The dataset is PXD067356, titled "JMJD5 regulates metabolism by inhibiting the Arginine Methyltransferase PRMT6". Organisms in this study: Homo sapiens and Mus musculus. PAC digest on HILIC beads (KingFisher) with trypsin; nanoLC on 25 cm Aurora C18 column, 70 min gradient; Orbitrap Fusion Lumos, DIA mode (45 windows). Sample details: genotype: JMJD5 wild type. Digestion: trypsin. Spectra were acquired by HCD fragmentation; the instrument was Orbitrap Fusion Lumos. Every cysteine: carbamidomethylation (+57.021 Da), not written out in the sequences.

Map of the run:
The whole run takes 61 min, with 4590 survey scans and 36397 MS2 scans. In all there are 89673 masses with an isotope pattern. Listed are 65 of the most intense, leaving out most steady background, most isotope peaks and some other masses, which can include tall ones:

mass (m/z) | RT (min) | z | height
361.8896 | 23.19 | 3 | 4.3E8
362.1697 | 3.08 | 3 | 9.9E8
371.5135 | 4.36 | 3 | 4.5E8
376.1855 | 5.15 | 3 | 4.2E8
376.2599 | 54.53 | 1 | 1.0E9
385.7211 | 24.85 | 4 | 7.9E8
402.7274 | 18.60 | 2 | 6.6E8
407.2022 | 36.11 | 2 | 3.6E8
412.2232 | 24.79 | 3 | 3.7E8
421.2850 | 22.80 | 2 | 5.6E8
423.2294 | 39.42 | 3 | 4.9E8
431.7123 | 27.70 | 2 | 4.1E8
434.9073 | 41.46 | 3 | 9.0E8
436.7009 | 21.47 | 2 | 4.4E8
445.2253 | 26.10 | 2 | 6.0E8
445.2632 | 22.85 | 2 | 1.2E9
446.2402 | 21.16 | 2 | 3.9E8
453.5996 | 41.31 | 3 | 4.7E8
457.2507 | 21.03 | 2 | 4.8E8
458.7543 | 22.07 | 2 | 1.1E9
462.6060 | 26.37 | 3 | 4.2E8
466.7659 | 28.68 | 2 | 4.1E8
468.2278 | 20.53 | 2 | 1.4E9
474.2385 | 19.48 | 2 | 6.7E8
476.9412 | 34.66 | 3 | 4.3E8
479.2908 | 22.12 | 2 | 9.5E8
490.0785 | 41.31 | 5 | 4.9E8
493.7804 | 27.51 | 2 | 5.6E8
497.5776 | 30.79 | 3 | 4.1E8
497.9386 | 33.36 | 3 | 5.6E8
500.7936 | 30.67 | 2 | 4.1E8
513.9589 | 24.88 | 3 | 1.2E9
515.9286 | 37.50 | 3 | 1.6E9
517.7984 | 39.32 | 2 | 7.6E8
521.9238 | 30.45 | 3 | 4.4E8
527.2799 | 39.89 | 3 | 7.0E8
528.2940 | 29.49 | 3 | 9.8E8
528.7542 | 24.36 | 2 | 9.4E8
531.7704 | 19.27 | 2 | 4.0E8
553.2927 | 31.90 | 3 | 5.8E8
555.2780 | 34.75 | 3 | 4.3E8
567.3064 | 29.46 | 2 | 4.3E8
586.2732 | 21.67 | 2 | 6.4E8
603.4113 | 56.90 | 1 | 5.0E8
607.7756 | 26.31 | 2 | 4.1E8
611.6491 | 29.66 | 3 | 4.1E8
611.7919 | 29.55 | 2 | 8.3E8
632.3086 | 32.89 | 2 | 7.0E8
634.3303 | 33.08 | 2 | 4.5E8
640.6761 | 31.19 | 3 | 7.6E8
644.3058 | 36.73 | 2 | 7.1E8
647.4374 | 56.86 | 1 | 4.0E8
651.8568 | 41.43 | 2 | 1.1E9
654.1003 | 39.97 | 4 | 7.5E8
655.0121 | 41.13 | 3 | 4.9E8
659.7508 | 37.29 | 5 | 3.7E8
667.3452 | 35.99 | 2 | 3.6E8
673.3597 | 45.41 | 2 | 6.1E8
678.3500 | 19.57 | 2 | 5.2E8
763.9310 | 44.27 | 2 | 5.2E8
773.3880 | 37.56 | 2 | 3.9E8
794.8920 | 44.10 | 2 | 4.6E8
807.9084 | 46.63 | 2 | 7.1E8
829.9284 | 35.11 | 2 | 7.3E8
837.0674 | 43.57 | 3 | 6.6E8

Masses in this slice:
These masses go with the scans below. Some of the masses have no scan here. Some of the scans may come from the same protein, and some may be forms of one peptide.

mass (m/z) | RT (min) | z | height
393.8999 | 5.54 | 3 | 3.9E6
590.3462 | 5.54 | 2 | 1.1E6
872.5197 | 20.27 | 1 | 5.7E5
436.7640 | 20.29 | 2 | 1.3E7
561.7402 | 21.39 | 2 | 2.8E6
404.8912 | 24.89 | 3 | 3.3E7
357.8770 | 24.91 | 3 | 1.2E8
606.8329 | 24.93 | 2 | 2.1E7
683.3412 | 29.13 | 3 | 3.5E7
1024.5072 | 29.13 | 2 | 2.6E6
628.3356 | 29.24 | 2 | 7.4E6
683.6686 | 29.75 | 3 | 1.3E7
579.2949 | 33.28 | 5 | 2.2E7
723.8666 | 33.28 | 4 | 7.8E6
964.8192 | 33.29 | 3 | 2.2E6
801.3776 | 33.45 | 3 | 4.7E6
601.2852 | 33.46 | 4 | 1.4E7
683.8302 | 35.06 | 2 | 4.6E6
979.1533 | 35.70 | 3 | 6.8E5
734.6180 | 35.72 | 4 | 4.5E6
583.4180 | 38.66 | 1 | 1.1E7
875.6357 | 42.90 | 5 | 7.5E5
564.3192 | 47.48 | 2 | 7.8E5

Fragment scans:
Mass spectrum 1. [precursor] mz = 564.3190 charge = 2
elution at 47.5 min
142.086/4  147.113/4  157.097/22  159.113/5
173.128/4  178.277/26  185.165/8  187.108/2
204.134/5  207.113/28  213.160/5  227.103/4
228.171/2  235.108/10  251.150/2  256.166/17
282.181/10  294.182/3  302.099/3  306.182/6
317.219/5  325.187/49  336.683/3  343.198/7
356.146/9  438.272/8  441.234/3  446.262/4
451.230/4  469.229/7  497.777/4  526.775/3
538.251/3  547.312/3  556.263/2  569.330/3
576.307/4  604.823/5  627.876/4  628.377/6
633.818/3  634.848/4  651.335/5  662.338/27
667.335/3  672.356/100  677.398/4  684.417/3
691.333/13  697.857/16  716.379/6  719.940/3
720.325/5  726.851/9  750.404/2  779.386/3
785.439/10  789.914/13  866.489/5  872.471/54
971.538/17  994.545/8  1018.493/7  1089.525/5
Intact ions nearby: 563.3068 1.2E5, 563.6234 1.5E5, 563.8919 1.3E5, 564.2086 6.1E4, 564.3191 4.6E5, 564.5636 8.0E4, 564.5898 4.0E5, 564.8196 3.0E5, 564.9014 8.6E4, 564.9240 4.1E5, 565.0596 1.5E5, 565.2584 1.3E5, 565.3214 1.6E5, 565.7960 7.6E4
Putative peptide: (carb)-LVSIPEEIGK
Reliability: high
Protein: Leucine-rich repeat and calponin homology domain-containing protein 2 (LRCH2, Q5VUJ6)
What each peak is:
142.086/4(unknown)  147.113/4(y1)  157.097/22(b1)  159.113/5(unknown)
173.128/4(unknown)  178.277/26(unknown)  185.165/8(unknown)  187.108/2(y2-NH3)
204.134/5(y2)  207.113/28(unknown)  213.160/5(unknown)  227.103/4(int(PE))
228.171/2(a2)  235.108/10(unknown)  251.150/2(unknown)  256.166/17(b2)
282.181/10(unknown)  294.182/3(unknown)  302.099/3(unknown)  306.182/6(unknown)
317.219/5(y3)  325.187/49(b3-H2O)  336.683/3(y6^2)  343.198/7(b3)
356.146/9(int(PEE))  438.272/8(b4-H2O)  441.234/3(unknown)  446.262/4(y4)
451.230/4(unknown)  469.229/7(int(IPEE))  497.777/4(unknown)  526.775/3(unknown)
538.251/3(unknown)  547.312/3(unknown)  556.263/2(unknown)  569.330/3(unknown)
576.307/4(unknown)  604.823/5(unknown)  627.876/4(unknown)  628.377/6(unknown)
633.818/3(unknown)  634.848/4(unknown)  651.335/5(unknown)  662.338/27(unknown)
667.335/3(unknown)  672.356/100(y6)  677.398/4(unknown)  684.417/3(unknown)
691.333/13(unknown)  697.857/16(unknown)  716.379/6(unknown)  719.940/3(unknown)
720.325/5(unknown)  726.851/9(unknown)  750.404/2(unknown)  779.386/3(unknown)
785.439/10(y7)  789.914/13(unknown)  866.489/5(unknown)  872.471/54(y8)
971.538/17(y9)  994.545/8(unknown)  1018.493/7(unknown)  1089.525/5(unknown)

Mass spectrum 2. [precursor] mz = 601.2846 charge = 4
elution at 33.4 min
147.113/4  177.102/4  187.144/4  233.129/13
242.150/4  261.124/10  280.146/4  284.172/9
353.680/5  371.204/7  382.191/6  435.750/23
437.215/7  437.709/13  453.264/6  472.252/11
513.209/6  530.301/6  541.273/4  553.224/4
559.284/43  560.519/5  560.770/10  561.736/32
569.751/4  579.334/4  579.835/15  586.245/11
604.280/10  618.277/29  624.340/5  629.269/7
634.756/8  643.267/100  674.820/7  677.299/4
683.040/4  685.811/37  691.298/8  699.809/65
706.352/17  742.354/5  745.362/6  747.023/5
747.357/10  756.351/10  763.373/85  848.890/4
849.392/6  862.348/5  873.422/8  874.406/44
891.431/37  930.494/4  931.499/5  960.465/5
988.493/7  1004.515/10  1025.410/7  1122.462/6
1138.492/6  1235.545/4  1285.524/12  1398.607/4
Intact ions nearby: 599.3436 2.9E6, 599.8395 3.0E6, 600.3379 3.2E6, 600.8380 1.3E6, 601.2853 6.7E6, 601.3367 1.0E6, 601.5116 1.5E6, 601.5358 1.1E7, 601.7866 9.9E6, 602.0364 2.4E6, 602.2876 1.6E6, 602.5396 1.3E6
Putative peptide: YPYSCRSQENILQGFSTSHK
Reliability: very high
Protein: Leucine zipper protein 1 (LUZP1, Q86V48)
What each peak is:
147.113/4(y1)  177.102/4(y3-H2O^2)  187.144/4(unknown)  233.129/13(a2)
242.150/4(int(LQ))  261.124/10(b2)  280.146/4(y5^2)  284.172/9(y2)
353.680/5(y6^2)  371.204/7(y3)  382.191/6(y7^2)  435.750/23(unknown)
437.215/7(y8-H2O^2)  437.709/13(y8-NH3^2)  453.264/6(unknown)  472.252/11(y4)
513.209/6(b8-NH3^2)  530.301/6(unknown)  541.273/4(y5-H2O)  553.224/4(unknown)
559.284/43(y5)  560.519/5(y19^4)  560.770/10(y19^4 isotope)  561.736/32(unknown)
569.751/4(unknown)  579.334/4(unknown)  579.835/15(unknown)  586.245/11(b9^2)
604.280/10(unknown)  618.277/29(unknown)  624.340/5(unknown)  629.269/7(unknown)
634.756/8(b10-NH3^2)  643.267/100(b10^2)  674.820/7(unknown)  677.299/4(unknown)
683.040/4(unknown)  685.811/37(unknown)  691.298/8(b11-NH3^2)  699.809/65(b11^2)
706.352/17(y6)  742.354/5(unknown)  745.362/6(y7-H2O)  747.023/5(y19^3)
747.357/10(y19^3 isotope)  756.351/10(b12^2)  763.373/85(y7)  848.890/4(b14^2)
849.392/6(b14^2 isotope)  862.348/5(unknown)  873.422/8(y8-H2O)  874.406/44(y8-NH3)
891.431/37(y8)  930.494/4(unknown)  931.499/5(unknown)  960.465/5(unknown)
988.493/7(unknown)  1004.515/10(y9)  1025.410/7(b8-NH3)  1122.462/6(unknown)
1138.492/6(unknown)  1235.545/4(unknown)  1285.524/12(b10)  1398.607/4(b11)

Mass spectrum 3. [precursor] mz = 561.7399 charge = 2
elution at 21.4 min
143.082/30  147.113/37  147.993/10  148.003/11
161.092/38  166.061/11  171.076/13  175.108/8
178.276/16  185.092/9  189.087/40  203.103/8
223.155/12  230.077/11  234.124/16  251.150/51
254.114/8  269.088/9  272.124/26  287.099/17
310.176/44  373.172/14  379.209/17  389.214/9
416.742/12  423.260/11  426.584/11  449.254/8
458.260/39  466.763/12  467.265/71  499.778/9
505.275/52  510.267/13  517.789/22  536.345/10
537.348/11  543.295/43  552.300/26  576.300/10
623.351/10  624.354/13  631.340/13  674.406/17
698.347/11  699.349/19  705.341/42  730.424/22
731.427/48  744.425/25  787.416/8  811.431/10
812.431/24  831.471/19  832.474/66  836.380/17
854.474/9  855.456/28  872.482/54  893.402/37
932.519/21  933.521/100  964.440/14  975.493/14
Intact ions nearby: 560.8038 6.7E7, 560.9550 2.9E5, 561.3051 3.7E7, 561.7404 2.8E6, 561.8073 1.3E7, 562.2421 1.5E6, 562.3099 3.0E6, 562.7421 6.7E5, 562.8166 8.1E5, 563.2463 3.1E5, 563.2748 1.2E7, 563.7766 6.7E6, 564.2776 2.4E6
Putative peptide: (carb)-DAGMENESVK
Reliability: very low
Protein: Leucine zipper protein 1 (LUZP1, Q86V48), if the peptide is right
What each peak is:
143.082/30(unknown)  147.113/37(y1)  147.993/10(unknown)  148.003/11(unknown)
161.092/38(unknown)  166.061/11(unknown)  171.076/13(unknown)  175.108/8(unknown)
178.276/16(unknown)  185.092/9(unknown)  189.087/40(unknown)  203.103/8(unknown)
223.155/12(unknown)  230.077/11(b2)  234.124/16(unknown)  251.150/51(unknown)
254.114/8(unknown)  269.088/9(b3-H2O)  272.124/26(unknown)  287.099/17(b3)
310.176/44(unknown)  373.172/14(unknown)  379.209/17(unknown)  389.214/9(unknown)
416.742/12(unknown)  423.260/11(unknown)  426.584/11(unknown)  449.254/8(unknown)
458.260/39(unknown)  466.763/12(unknown)  467.265/71(unknown)  499.778/9(unknown)
505.275/52(unknown)  510.267/13(unknown)  517.789/22(unknown)  536.345/10(unknown)
537.348/11(unknown)  543.295/43(unknown)  552.300/26(unknown)  576.300/10(y5)
623.351/10(unknown)  624.354/13(unknown)  631.340/13(unknown)  674.406/17(unknown)
698.347/11(unknown)  699.349/19(unknown)  705.341/42(y6)  730.424/22(unknown)
731.427/48(unknown)  744.425/25(unknown)  787.416/8(unknown)  811.431/10(unknown)
812.431/24(unknown)  831.471/19(unknown)  832.474/66(unknown)  836.380/17(y7)
854.474/9(unknown)  855.456/28(unknown)  872.482/54(unknown)  893.402/37(y8)
932.519/21(unknown)  933.521/100(unknown)  964.440/14(y9)  975.493/14(unknown)

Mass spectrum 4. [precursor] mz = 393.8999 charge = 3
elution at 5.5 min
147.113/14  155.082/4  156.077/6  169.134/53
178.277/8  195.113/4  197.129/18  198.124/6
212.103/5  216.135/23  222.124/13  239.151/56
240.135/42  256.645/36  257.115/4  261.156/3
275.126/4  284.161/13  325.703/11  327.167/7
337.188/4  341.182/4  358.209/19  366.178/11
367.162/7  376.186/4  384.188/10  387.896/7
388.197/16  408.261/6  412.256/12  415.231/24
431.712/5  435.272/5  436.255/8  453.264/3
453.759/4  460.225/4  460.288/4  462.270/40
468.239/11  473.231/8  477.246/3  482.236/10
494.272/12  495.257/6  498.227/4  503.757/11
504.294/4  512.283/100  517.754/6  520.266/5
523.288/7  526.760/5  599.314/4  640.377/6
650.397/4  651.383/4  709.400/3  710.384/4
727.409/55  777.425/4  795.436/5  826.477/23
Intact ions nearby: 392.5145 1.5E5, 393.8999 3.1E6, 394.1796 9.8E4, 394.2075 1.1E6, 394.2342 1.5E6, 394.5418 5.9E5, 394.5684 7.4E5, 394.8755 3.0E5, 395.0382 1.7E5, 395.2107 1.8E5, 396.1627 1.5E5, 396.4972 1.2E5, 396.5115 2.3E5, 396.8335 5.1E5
Putative peptide: QKPVSKPGPNK
Reliability: very high
Protein: Leucine zipper protein 1 (LUZP1, Q86V48)
What each peak is:
147.113/14(y1)  155.082/4(int(PG))  156.077/6(unknown)  169.134/53(int(PV-CO))
178.277/8(unknown)  195.113/4(unknown)  197.129/18(int(PV))  198.124/6(int(SK-H2O))
212.103/5(int(PN))  216.135/23(int(SK))  222.124/13(unknown)  239.151/56(b2-H2O)
240.135/42(b2-NH3)  256.645/36(y5^2)  257.115/4(unknown)  261.156/3(y2)
275.126/4(unknown)  284.161/13(int(PVS))  325.703/11(b6-H2O^2)  327.167/7(unknown)
337.188/4(b3-NH3)  341.182/4(y3-NH3)  358.209/19(y3)  366.178/11(int(PGPN))
367.162/7(unknown)  376.186/4(unknown)  384.188/10(unknown)  387.896/7(p-H2O^3)
388.197/16(unknown)  408.261/6(unknown)  412.256/12(int(KPVS))  415.231/24(y4)
431.712/5(unknown)  435.272/5(b4-H2O)  436.255/8(b4-NH3)  453.264/3(y9-H2O^2)
453.759/4(y9-NH3^2)  460.225/4(unknown)  460.288/4(unknown)  462.270/40(y9^2)
468.239/11(unknown)  473.231/8(unknown)  477.246/3(unknown)  482.236/10(unknown)
494.272/12(unknown)  495.257/6(y5-NH3)  498.227/4(unknown)  503.757/11(unknown)
504.294/4(unknown)  512.283/100(y5)  517.754/6(unknown)  520.266/5(unknown)
523.288/7(b5-NH3)  526.760/5(unknown)  599.314/4(unknown)  640.377/6(y6)
650.397/4(b6-H2O)  651.383/4(b6-NH3)  709.400/3(y7-H2O)  710.384/4(y7-NH3)
727.409/55(y7)  777.425/4(unknown)  795.436/5(unknown)  826.477/23(y8)

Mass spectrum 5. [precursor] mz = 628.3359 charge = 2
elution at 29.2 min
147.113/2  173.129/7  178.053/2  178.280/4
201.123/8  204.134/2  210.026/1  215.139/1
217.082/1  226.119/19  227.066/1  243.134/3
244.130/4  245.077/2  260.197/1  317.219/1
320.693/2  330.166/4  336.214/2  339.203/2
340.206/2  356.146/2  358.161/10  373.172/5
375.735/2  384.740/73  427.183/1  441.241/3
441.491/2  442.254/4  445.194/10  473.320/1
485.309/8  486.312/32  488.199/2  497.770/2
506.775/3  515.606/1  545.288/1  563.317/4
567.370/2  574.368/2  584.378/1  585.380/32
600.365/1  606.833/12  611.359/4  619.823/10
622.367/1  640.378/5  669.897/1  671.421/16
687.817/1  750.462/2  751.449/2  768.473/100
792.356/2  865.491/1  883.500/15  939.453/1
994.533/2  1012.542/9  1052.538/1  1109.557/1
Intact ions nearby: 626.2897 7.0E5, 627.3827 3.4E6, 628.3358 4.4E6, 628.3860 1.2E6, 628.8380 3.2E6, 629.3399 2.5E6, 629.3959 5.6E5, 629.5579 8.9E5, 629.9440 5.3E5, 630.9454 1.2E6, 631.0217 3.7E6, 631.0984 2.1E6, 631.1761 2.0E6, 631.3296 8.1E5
Putative peptide: (carb)-SLEDPPTRIGK
Reliability: high
Protein: Leucine zipper protein 1 (LUZP1, Q86V48)
What each peak is:
147.113/2(y1)  173.129/7(unknown)  178.053/2(unknown)  178.280/4(unknown)
201.123/8(unknown)  204.134/2(y2)  210.026/1(unknown)  215.139/1(int(LE-CO))
217.082/1(int(ED-CO))  226.119/19(b2-H2O)  227.066/1(int(ED-H2O))  243.134/3(int(LE))
244.130/4(b2)  245.077/2(int(ED))  260.197/1(unknown)  317.219/1(y3)
320.693/2(unknown)  330.166/4(unknown)  336.214/2(y6^2)  339.203/2(unknown)
340.206/2(unknown)  356.146/2(unknown)  358.161/10(int(LED))  373.172/5(b3)
375.735/2(y7-H2O^2)  384.740/73(y7^2)  427.183/1(unknown)  441.241/3(unknown)
441.491/2(unknown)  442.254/4(y8^2)  445.194/10(unknown)  473.320/1(y4)
485.309/8(unknown)  486.312/32(unknown)  488.199/2(b4)  497.770/2(y9-H2O^2)
506.775/3(y9^2)  515.606/1(unknown)  545.288/1(unknown)  563.317/4(y10^2)
567.370/2(unknown)  574.368/2(y5)  584.378/1(unknown)  585.380/32(unknown)
600.365/1(unknown)  606.833/12(unknown)  611.359/4(unknown)  619.823/10(p-NH3^2)
622.367/1(int(PPTRIG))  640.378/5(unknown)  669.897/1(unknown)  671.421/16(y6)
687.817/1(unknown)  750.462/2(y7-H2O)  751.449/2(y7-NH3)  768.473/100(y7)
792.356/2(unknown)  865.491/1(y8-H2O)  883.500/15(y8)  939.453/1(b8)
994.533/2(y9-H2O)  1012.542/9(y9)  1052.538/1(b9)  1109.557/1(b10)

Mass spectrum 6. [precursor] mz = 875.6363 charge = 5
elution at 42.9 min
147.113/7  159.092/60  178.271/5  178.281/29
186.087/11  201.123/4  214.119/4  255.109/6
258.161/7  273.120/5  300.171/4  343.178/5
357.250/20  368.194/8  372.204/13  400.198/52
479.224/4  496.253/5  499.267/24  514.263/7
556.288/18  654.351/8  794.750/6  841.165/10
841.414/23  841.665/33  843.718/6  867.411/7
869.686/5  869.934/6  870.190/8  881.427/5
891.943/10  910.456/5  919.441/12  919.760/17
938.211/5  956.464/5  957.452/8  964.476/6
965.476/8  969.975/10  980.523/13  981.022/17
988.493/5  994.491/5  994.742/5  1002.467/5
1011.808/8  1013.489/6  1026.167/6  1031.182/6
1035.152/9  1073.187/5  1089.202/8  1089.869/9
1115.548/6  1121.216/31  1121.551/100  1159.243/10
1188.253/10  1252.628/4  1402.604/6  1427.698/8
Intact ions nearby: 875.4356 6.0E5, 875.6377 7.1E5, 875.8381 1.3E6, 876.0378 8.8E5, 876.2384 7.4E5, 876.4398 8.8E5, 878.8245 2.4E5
Putative peptide: not identified

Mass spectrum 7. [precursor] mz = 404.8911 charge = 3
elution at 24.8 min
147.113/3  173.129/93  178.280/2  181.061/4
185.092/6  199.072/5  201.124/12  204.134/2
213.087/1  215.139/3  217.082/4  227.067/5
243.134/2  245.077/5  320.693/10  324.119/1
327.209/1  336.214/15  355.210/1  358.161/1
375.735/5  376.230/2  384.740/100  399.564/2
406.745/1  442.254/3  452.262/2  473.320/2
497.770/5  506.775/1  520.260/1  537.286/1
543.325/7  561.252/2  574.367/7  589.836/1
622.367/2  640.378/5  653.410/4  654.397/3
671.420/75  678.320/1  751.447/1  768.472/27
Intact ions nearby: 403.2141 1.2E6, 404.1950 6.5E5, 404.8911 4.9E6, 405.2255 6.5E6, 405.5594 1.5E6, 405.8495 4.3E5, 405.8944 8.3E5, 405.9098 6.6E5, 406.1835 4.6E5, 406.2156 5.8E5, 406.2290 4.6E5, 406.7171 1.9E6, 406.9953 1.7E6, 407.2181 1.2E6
Compared with scan 5, the neutral mass is about 43.01 Da lighter. The peaks in common include scan 5's y4, y5, y6, y6^2, y7, y7^2, y8^2 and y9^2. Moved by the same mass: scan 5's b2 to 201.12.
Putative peptide: SLEDPPTRIGK
Reliability: very high
Protein: Leucine zipper protein 1 (LUZP1, Q86V48)
What each peak is:
147.113/3(y1)  173.129/93(a2)  178.280/2(unknown)  181.061/4(unknown)
185.092/6(int(DP-CO))  199.072/5(unknown)  201.124/12(b2)  204.134/2(y2)
213.087/1(int(DP))  215.139/3(int(LE-CO))  217.082/4(int(ED-CO))  227.067/5(int(ED-H2O))
243.134/2(int(LE))  245.077/5(int(ED))  320.693/10(unknown)  324.119/1(unknown)
327.209/1(y6-H2O^2)  336.214/15(y6^2)  355.210/1(int(PTR))  358.161/1(int(LED))
375.735/5(y7-H2O^2)  376.230/2(y7-NH3^2)  384.740/100(y7^2)  399.564/2(unknown)
406.745/1(unknown)  442.254/3(y8^2)  452.262/2(int(PPTR))  473.320/2(y4)
497.770/5(y9-H2O^2)  506.775/1(y9^2)  520.260/1(unknown)  537.286/1(unknown)
543.325/7(unknown)  561.252/2(unknown)  574.367/7(y5)  589.836/1(unknown)
622.367/2(int(PPTRIG))  640.378/5(unknown)  653.410/4(y6-H2O)  654.397/3(y6-NH3)
671.420/75(y6)  678.320/1(unknown)  751.447/1(y7-NH3)  768.472/27(y7)

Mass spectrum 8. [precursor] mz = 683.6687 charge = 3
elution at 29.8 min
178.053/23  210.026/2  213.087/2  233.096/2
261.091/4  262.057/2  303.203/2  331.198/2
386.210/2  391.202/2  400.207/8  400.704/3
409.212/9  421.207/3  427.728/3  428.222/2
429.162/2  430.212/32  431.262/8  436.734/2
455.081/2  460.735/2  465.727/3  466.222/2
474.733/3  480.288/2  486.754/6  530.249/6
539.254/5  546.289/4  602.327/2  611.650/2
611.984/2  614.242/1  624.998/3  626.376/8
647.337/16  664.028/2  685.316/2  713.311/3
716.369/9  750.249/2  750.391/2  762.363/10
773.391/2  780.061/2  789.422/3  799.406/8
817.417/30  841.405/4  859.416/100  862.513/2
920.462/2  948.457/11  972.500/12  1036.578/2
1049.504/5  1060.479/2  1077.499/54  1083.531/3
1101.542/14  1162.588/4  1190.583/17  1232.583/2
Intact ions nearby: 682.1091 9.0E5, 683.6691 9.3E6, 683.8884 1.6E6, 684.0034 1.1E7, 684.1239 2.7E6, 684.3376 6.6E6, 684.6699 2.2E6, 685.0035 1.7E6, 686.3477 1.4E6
Putative peptide: SVRASTNTMELPDTN(deam)GAGVK
Reliability: very high
Protein: Leucine zipper protein 1 (LUZP1, Q86V48)
What each peak is:
178.053/23(unknown)  210.026/2(unknown)  213.087/2(int(PD))  233.096/2(int(TM))
261.091/4(int(ME))  262.057/2(unknown)  303.203/2(y3)  331.198/2(unknown)
386.210/2(unknown)  391.202/2(unknown)  400.207/8(b8-H2O^2)  400.704/3(unknown)
409.212/9(b8^2)  421.207/3(y9-H2O^2)  427.728/3(unknown)  428.222/2(unknown)
429.162/2(int(PDTN(deam)))  430.212/32(y9^2)  431.262/8(y5)  436.734/2(unknown)
455.081/2(unknown)  460.735/2(unknown)  465.727/3(b9-H2O^2)  466.222/2(b9-NH3^2)
474.733/3(b9^2)  480.288/2(unknown)  486.754/6(y10^2)  530.249/6(b10-H2O^2)
539.254/5(b10^2)  546.289/4(y6)  602.327/2(b6)  611.650/2(unknown)
611.984/2(unknown)  614.242/1(unknown)  624.998/3(unknown)  626.376/8(unknown)
647.337/16(y7)  664.028/2(unknown)  685.316/2(unknown)  713.311/3(unknown)
716.369/9(b7)  750.249/2(unknown)  750.391/2(unknown)  762.363/10(y8)
773.391/2(unknown)  780.061/2(unknown)  789.422/3(a8)  799.406/8(b8-H2O)
817.417/30(b8)  841.405/4(y9-H2O)  859.416/100(y9)  862.513/2(unknown)
920.462/2(a9)  948.457/11(b9)  972.500/12(y10)  1036.578/2(unknown)
1049.504/5(a10)  1060.479/2(b10-NH3)  1077.499/54(b10)  1083.531/3(y11-H2O)
1101.542/14(y11)  1162.588/4(a11)  1190.583/17(b11)  1232.583/2(y12)

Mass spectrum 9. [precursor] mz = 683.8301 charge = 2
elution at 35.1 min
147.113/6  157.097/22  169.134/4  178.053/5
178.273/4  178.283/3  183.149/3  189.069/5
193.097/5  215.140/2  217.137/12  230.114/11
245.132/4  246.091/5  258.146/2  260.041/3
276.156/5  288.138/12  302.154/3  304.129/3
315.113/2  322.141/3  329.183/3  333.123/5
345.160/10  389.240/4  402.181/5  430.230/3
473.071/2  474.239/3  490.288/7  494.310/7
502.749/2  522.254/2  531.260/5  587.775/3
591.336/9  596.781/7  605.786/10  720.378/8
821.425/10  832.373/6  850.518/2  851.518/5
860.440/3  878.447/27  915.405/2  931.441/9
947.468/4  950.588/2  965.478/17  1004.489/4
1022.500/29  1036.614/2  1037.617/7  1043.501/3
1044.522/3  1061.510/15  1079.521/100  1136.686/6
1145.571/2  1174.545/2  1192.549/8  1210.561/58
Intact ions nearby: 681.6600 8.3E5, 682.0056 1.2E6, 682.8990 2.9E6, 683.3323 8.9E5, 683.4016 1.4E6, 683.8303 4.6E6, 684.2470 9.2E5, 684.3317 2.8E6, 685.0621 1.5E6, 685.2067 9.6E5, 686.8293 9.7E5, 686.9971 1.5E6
Putative peptide: (carb)-IMGGSGTETTLEK
Reliability: moderate
Protein: Leucine zipper protein 1 (LUZP1, Q86V48), if the peptide is right
What each peak is:
147.113/6(y1)  157.097/22(b1)  169.134/4(unknown)  178.053/5(unknown)
178.273/4(unknown)  178.283/3(unknown)  183.149/3(unknown)  189.069/5(int(MG))
193.097/5(unknown)  215.140/2(int(TL))  217.137/12(unknown)  230.114/11(unknown)
245.132/4(unknown)  246.091/5(int(MGG))  258.146/2(y2-H2O)  260.041/3(unknown)
276.156/5(y2)  288.138/12(b2)  302.154/3(unknown)  304.129/3(unknown)
315.113/2(unknown)  322.141/3(unknown)  329.183/3(unknown)  333.123/5(int(MGGS))
345.160/10(b3)  389.240/4(y3)  402.181/5(b4)  430.230/3(unknown)
473.071/2(unknown)  474.239/3(y9-H2O^2)  490.288/7(y4)  494.310/7(unknown)
502.749/2(y10-H2O^2)  522.254/2(unknown)  531.260/5(y11-H2O^2)  587.775/3(unknown)
591.336/9(y5)  596.781/7(y12-H2O^2)  605.786/10(y12^2)  720.378/8(y6)
821.425/10(y7)  832.373/6(unknown)  850.518/2(unknown)  851.518/5(unknown)
860.440/3(y8-H2O)  878.447/27(y8)  915.405/2(unknown)  931.441/9(unknown)
947.468/4(y9-H2O)  950.588/2(unknown)  965.478/17(y9)  1004.489/4(y10-H2O)
1022.500/29(y10)  1036.614/2(unknown)  1037.617/7(unknown)  1043.501/3(unknown)
1044.522/3(unknown)  1061.510/15(y11-H2O)  1079.521/100(y11)  1136.686/6(unknown)
1145.571/2(unknown)  1174.545/2(unknown)  1192.549/8(y12-H2O)  1210.561/58(y12)

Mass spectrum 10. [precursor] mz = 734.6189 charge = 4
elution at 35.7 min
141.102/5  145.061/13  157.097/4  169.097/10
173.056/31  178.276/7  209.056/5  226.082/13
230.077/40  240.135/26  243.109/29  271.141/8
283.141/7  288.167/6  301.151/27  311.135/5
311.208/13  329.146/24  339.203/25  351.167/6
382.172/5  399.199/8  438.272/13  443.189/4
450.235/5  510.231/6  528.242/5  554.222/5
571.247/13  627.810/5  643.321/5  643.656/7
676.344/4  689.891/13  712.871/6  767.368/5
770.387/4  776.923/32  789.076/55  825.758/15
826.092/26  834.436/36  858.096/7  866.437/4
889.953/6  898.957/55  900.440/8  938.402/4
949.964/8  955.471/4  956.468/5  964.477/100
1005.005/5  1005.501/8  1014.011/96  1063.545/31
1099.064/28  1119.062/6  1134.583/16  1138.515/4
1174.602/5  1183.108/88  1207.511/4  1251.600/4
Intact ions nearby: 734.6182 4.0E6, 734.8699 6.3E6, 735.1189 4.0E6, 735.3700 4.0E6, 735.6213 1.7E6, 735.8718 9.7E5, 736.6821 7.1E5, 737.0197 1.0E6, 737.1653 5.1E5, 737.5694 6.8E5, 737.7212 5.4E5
Putative peptide: (carb)-EGVNQPAAVVMEDSSPHEALRCRVIK
Reliability: high
Protein: Leucine zipper protein 1 (LUZP1, Q86V48)
What each peak is:
141.102/5(int(PA-CO))  145.061/13(a1)  157.097/4(int(GV))  169.097/10(int(PA))
173.056/31(b1)  178.276/7(unknown)  209.056/5(unknown)  226.082/13(unknown)
230.077/40(b2)  240.135/26(int(PAA))  243.109/29(int(NQ))  271.141/8(int(GVN))
283.141/7(unknown)  288.167/6(unknown)  301.151/27(a3)  311.135/5(b3-H2O)
311.208/13(unknown)  329.146/24(b3)  339.203/25(int(PAAV))  351.167/6(unknown)
382.172/5(unknown)  399.199/8(int(GVNQ))  438.272/13(int(PAAVV))  443.189/4(b4)
450.235/5(unknown)  510.231/6(unknown)  528.242/5(unknown)  554.222/5(b5-NH3)
571.247/13(b5)  627.810/5(unknown)  643.321/5(y16^3)  643.656/7(y16^3 isotope)
676.344/4(y17^3)  689.891/13(y11^2)  712.871/6(unknown)  767.368/5(unknown)
770.387/4(unknown)  776.923/32(y13^2)  789.076/55(y21^3)  825.758/15(unknown)
826.092/26(unknown)  834.436/36(y14^2)  858.096/7(unknown)  866.437/4(unknown)
889.953/6(y15-H2O^2)  898.957/55(y15^2)  900.440/8(unknown)  938.402/4(unknown)
949.964/8(unknown)  955.471/4(y16-H2O^2)  956.468/5(unknown)  964.477/100(y16^2)
1005.005/5(y17-H2O^2)  1005.501/8(y17-NH3^2)  1014.011/96(y17^2)  1063.545/31(y18^2)
1099.064/28(y19^2)  1119.062/6(unknown)  1134.583/16(y20^2)  1138.515/4(unknown)
1174.602/5(y21-NH3^2)  1183.108/88(y21^2)  1207.511/4(unknown)  1251.600/4(unknown)

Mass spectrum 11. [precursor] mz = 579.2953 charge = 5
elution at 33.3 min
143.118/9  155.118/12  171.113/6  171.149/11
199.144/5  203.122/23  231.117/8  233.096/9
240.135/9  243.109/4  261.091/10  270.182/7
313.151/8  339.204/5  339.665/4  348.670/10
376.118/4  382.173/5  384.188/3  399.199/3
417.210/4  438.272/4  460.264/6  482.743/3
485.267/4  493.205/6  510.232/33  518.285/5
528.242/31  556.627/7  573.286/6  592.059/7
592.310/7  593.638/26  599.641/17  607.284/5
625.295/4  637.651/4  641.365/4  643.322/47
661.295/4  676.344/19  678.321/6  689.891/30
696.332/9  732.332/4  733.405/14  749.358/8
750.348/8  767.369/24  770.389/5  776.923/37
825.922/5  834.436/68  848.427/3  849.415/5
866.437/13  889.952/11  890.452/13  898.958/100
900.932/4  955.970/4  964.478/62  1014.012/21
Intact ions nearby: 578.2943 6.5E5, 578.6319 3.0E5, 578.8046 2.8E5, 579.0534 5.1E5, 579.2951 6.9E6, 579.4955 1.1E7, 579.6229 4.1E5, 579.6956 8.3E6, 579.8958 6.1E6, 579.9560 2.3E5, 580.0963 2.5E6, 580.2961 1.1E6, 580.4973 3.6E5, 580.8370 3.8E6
Against scan 10, this peptide measures about 43.01 Da lighter. Recurring here: that scan's y11^2, y13^2, y14^2, y15^2, y16^2, y16^3, y17^2 and y17^3. Moved by the same mass: that scan's b5 to 528.24.
Putative peptide: EGVNQPAAVVMEDSSPHEALRCRVIK
Reliability: high
Protein: Leucine zipper protein 1 (LUZP1, Q86V48)
What each peak is:
143.118/9(int(AV-CO))  155.118/12(unknown)  171.113/6(int(AV))  171.149/11(int(VV-CO))
199.144/5(int(VV))  203.122/23(int(VM-CO))  231.117/8(int(VM))  233.096/9(int(ME-CO))
240.135/9(int(PAA))  243.109/4(int(NQ))  261.091/10(int(ME))  270.182/7(int(AVV))
313.151/8(unknown)  339.204/5(int(PAAV))  339.665/4(unknown)  348.670/10(unknown)
376.118/4(int(MED))  382.173/5(b4-H2O)  384.188/3(unknown)  399.199/3(int(GVNQ))
417.210/4(unknown)  438.272/4(int(PAAVV))  460.264/6(y11^3)  482.743/3(unknown)
485.267/4(unknown)  493.205/6(unknown)  510.232/33(b5-H2O)  518.285/5(y13^3)
528.242/31(b5)  556.627/7(y14^3)  573.286/6(unknown)  592.059/7(unknown)
592.310/7(unknown)  593.638/26(unknown)  599.641/17(y15^3)  607.284/5(b6-H2O)
625.295/4(b6)  637.651/4(unknown)  641.365/4(y10^2)  643.322/47(y16^3)
661.295/4(unknown)  676.344/19(y17^3)  678.321/6(b7-H2O)  689.891/30(y11^2)
696.332/9(b7)  732.332/4(unknown)  733.405/14(y12^2)  749.358/8(b8-H2O)
750.348/8(b8-NH3)  767.369/24(b8)  770.389/5(unknown)  776.923/37(y13^2)
825.922/5(y14-NH3^2)  834.436/68(y14^2)  848.427/3(b9-H2O)  849.415/5(b9-NH3)
866.437/13(b9)  889.952/11(y15-H2O^2)  890.452/13(y15-NH3^2)  898.958/100(y15^2)
900.932/4(unknown)  955.970/4(y16-NH3^2)  964.478/62(y16^2)  1014.012/21(y17^2)

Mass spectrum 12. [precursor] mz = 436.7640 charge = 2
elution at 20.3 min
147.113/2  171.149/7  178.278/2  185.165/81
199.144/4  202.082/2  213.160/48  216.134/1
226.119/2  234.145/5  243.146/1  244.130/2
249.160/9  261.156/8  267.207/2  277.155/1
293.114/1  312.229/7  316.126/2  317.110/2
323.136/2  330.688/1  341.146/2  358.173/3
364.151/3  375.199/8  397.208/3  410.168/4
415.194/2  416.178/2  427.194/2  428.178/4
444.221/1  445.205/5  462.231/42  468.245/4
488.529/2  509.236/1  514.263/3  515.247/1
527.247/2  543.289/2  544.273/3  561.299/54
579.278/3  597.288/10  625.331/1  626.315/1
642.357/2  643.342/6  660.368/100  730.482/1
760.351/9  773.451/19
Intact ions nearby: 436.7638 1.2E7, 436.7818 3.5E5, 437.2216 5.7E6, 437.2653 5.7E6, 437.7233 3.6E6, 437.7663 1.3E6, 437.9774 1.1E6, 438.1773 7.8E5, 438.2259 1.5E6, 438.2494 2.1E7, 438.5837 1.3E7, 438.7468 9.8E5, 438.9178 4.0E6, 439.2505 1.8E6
Putative peptide: VLVVSNNK
Reliability: very high
Protein: Leucine-rich repeat and calponin homology domain-containing protein 2 (LRCH2, Q5VUJ6)
What each peak is:
147.113/2(y1)  171.149/7(int(VV-CO))  178.278/2(unknown)  185.165/81(a2)
199.144/4(int(VV))  202.082/2(int(SN))  213.160/48(b2)  216.134/1(unknown)
226.119/2(unknown)  234.145/5(unknown)  243.146/1(y2-H2O)  244.130/2(y2-NH3)
249.160/9(unknown)  261.156/8(y2)  267.207/2(unknown)  277.155/1(unknown)
293.114/1(unknown)  312.229/7(b3)  316.126/2(int(SNN))  317.110/2(unknown)
323.136/2(unknown)  330.688/1(y6^2)  341.146/2(unknown)  358.173/3(y3-NH3)
364.151/3(unknown)  375.199/8(y3)  397.208/3(unknown)  410.168/4(unknown)
415.194/2(int(VSNN))  416.178/2(unknown)  427.194/2(unknown)  428.178/4(unknown)
444.221/1(y4-H2O)  445.205/5(y4-NH3)  462.231/42(y4)  468.245/4(unknown)
488.529/2(unknown)  509.236/1(unknown)  514.263/3(unknown)  515.247/1(unknown)
527.247/2(unknown)  543.289/2(y5-H2O)  544.273/3(y5-NH3)  561.299/54(y5)
579.278/3(unknown)  597.288/10(unknown)  625.331/1(unknown)  626.315/1(unknown)
642.357/2(y6-H2O)  643.342/6(y6-NH3)  660.368/100(y6)  730.482/1(unknown)
760.351/9(unknown)  773.451/19(y7)
Further peaks fit a co-eluting peptide: LYEAYSK, 2+, precursor 437.22. Ions: y2 = 234.15, b2 = 277.16, y3 = 397.21, y4 = 468.25, y5 = 597.29, y6 = 760.35

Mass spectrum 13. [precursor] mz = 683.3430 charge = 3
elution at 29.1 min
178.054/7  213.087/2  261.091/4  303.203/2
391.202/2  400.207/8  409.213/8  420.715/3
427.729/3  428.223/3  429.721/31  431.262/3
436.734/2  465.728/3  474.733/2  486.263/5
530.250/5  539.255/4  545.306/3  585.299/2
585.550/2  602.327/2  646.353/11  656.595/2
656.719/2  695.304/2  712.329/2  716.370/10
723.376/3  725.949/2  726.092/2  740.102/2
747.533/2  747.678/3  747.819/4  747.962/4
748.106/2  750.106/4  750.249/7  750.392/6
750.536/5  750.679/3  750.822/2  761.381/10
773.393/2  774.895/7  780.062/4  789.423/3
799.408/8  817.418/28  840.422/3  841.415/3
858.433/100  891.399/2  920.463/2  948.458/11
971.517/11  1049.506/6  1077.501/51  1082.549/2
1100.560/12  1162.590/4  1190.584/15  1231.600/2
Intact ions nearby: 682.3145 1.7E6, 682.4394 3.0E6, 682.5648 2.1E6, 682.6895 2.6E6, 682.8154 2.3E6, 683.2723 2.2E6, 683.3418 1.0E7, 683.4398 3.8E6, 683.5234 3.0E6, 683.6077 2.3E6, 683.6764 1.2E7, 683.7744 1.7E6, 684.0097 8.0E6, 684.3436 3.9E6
Relative to scan 8, the neutral mass is about 0.98 Da lighter. The peaks in common include that scan's b8^2, b9, b9^2, b10, b10^2, b11, y3 and y5. Moved by the same mass, divided by the ion's charge: scan 8's y6 to 545.31, y7 to 646.35, y8 to 761.38, y9 to 858.43, y9^2 to 429.72.
Putative peptide: SVRASTNTMELPDTNGAGVK
Reliability: very high
Protein: Leucine zipper protein 1 (LUZP1, Q86V48)
What each peak is:
178.054/7(unknown)  213.087/2(int(PD))  261.091/4(int(ME))  303.203/2(y3)
391.202/2(unknown)  400.207/8(b8-H2O^2)  409.213/8(b8^2)  420.715/3(y9-H2O^2)
427.729/3(unknown)  428.223/3(unknown)  429.721/31(y9^2)  431.262/3(y5)
436.734/2(unknown)  465.728/3(b9-H2O^2)  474.733/2(b9^2)  486.263/5(y10^2)
530.250/5(b10-H2O^2)  539.255/4(b10^2)  545.306/3(y6)  585.299/2(b6-NH3)
585.550/2(unknown)  602.327/2(b6)  646.353/11(y7)  656.595/2(unknown)
656.719/2(unknown)  695.304/2(unknown)  712.329/2(unknown)  716.370/10(b7)
723.376/3(unknown)  725.949/2(unknown)  726.092/2(unknown)  740.102/2(unknown)
747.533/2(unknown)  747.678/3(unknown)  747.819/4(unknown)  747.962/4(unknown)
748.106/2(unknown)  750.106/4(unknown)  750.249/7(unknown)  750.392/6(unknown)
750.536/5(unknown)  750.679/3(unknown)  750.822/2(unknown)  761.381/10(y8)
773.393/2(unknown)  774.895/7(unknown)  780.062/4(unknown)  789.423/3(a8)
799.408/8(b8-H2O)  817.418/28(b8)  840.422/3(y9-H2O)  841.415/3(y9-NH3)
858.433/100(y9)  891.399/2(unknown)  920.463/2(a9)  948.458/11(b9)
971.517/11(y10)  1049.506/6(a10)  1077.501/51(b10)  1082.549/2(y11-H2O)
1100.560/12(y11)  1162.590/4(a11)  1190.584/15(b11)  1231.600/2(y12)

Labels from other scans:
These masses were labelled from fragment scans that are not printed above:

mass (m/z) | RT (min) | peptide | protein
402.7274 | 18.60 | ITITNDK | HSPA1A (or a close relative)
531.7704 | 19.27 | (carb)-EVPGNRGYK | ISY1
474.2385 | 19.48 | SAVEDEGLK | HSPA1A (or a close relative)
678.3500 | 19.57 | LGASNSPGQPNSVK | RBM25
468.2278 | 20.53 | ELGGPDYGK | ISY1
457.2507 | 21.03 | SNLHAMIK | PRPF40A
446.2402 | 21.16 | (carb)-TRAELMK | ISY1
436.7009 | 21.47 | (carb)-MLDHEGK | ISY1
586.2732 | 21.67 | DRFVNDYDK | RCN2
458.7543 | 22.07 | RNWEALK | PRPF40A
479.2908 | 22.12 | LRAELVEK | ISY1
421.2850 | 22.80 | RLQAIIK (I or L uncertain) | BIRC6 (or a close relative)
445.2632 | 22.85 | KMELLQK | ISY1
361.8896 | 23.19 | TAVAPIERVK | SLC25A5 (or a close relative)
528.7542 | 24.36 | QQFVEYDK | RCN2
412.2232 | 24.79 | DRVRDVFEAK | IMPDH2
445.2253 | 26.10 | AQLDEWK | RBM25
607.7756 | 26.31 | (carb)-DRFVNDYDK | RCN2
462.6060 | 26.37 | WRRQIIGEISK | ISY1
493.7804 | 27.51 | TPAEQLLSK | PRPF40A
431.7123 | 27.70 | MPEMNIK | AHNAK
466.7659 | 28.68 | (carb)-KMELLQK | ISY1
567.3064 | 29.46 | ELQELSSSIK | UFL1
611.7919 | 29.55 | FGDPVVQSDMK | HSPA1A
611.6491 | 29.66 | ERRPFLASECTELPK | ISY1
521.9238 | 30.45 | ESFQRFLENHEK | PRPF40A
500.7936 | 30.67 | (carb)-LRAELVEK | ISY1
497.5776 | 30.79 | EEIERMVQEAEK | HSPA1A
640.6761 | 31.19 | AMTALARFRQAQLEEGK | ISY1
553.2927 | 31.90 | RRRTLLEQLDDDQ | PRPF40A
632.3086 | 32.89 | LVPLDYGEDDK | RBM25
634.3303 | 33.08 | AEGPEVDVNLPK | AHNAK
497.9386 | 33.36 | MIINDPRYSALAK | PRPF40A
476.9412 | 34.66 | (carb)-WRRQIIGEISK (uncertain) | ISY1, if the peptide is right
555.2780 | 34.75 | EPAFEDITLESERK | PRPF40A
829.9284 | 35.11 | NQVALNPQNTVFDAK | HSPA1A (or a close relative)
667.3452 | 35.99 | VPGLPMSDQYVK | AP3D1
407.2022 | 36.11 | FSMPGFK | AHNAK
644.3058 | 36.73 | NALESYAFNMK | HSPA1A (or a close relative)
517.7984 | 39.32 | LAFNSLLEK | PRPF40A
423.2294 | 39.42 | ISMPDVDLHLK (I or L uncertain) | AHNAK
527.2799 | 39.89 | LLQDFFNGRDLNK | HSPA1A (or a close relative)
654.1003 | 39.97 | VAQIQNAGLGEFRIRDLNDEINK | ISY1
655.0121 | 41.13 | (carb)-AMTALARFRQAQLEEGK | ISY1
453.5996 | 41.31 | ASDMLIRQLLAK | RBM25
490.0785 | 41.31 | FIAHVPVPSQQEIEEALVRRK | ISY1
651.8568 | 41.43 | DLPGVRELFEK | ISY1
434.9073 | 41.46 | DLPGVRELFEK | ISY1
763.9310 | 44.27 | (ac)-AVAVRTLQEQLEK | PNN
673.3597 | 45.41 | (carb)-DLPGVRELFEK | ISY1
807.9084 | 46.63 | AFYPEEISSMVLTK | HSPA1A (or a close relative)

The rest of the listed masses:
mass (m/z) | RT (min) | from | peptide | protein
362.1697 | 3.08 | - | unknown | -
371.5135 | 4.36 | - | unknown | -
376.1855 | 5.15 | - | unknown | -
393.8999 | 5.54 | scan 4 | QKPVSKPGPNK | LUZP1
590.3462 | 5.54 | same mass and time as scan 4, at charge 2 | QKPVSKPGPNK | LUZP1
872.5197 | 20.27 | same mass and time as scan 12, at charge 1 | VLVVSNNK | LRCH2
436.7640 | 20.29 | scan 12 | VLVVSNNK | LRCH2
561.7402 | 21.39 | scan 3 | (carb)-DAGMENESVK (only a guess) | LUZP1, if the peptide is right
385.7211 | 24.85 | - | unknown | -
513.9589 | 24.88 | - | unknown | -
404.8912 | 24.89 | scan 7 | SLEDPPTRIGK | LUZP1
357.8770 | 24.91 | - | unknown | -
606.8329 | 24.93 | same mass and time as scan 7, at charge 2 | SLEDPPTRIGK | LUZP1
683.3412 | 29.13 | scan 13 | SVRASTNTMELPDTNGAGVK | LUZP1
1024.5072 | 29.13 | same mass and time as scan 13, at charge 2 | SVRASTNTMELPDTNGAGVK | LUZP1
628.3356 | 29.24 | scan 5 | (carb)-SLEDPPTRIGK | LUZP1
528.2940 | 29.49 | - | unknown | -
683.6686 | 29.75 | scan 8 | SVRASTNTMELPDTN(deam)GAGVK | LUZP1
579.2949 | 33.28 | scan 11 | EGVNQPAAVVMEDSSPHEALRCRVIK | LUZP1
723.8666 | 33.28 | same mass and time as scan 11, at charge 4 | EGVNQPAAVVMEDSSPHEALRCRVIK | LUZP1
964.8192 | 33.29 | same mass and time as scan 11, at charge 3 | EGVNQPAAVVMEDSSPHEALRCRVIK | LUZP1
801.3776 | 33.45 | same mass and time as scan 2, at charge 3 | YPYSCRSQENILQGFSTSHK | LUZP1
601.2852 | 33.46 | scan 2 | YPYSCRSQENILQGFSTSHK | LUZP1
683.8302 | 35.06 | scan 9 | (carb)-IMGGSGTETTLEK (uncertain) | LUZP1, if the peptide is right
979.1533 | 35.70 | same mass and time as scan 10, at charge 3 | (carb)-EGVNQPAAVVMEDSSPHEALRCRVIK | LUZP1
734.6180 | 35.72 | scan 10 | (carb)-EGVNQPAAVVMEDSSPHEALRCRVIK | LUZP1
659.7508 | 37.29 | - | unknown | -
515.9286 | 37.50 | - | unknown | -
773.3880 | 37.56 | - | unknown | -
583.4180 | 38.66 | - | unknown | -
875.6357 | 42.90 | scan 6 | unknown | -
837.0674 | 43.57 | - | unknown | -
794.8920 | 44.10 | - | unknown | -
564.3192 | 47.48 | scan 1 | (carb)-LVSIPEEIGK | LRCH2
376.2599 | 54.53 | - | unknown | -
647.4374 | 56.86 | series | probably a PEG-type polymer or detergent, one of a series 44.026 Da apart in neutral mass | -
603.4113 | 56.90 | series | probably a PEG-type polymer or detergent, one of a series 44.026 Da apart in neutral mass | -

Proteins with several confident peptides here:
- Scans 1 and 12: 2 peptides of Leucine-rich repeat and calponin homology domain-containing protein 2 (LRCH2, Q5VUJ6). These scans cover residues 183-200 of its 765 residues.
- Scans 2, 4, 5, 7, 8, 10, 11 and 13: 5 peptides of Leucine zipper protein 1 (LUZP1, Q86V48). These scans cover residues 605-650, 720-739, 781-791 and 932-942 of its 1076 residues. Scans 3 and 9 may belong here too.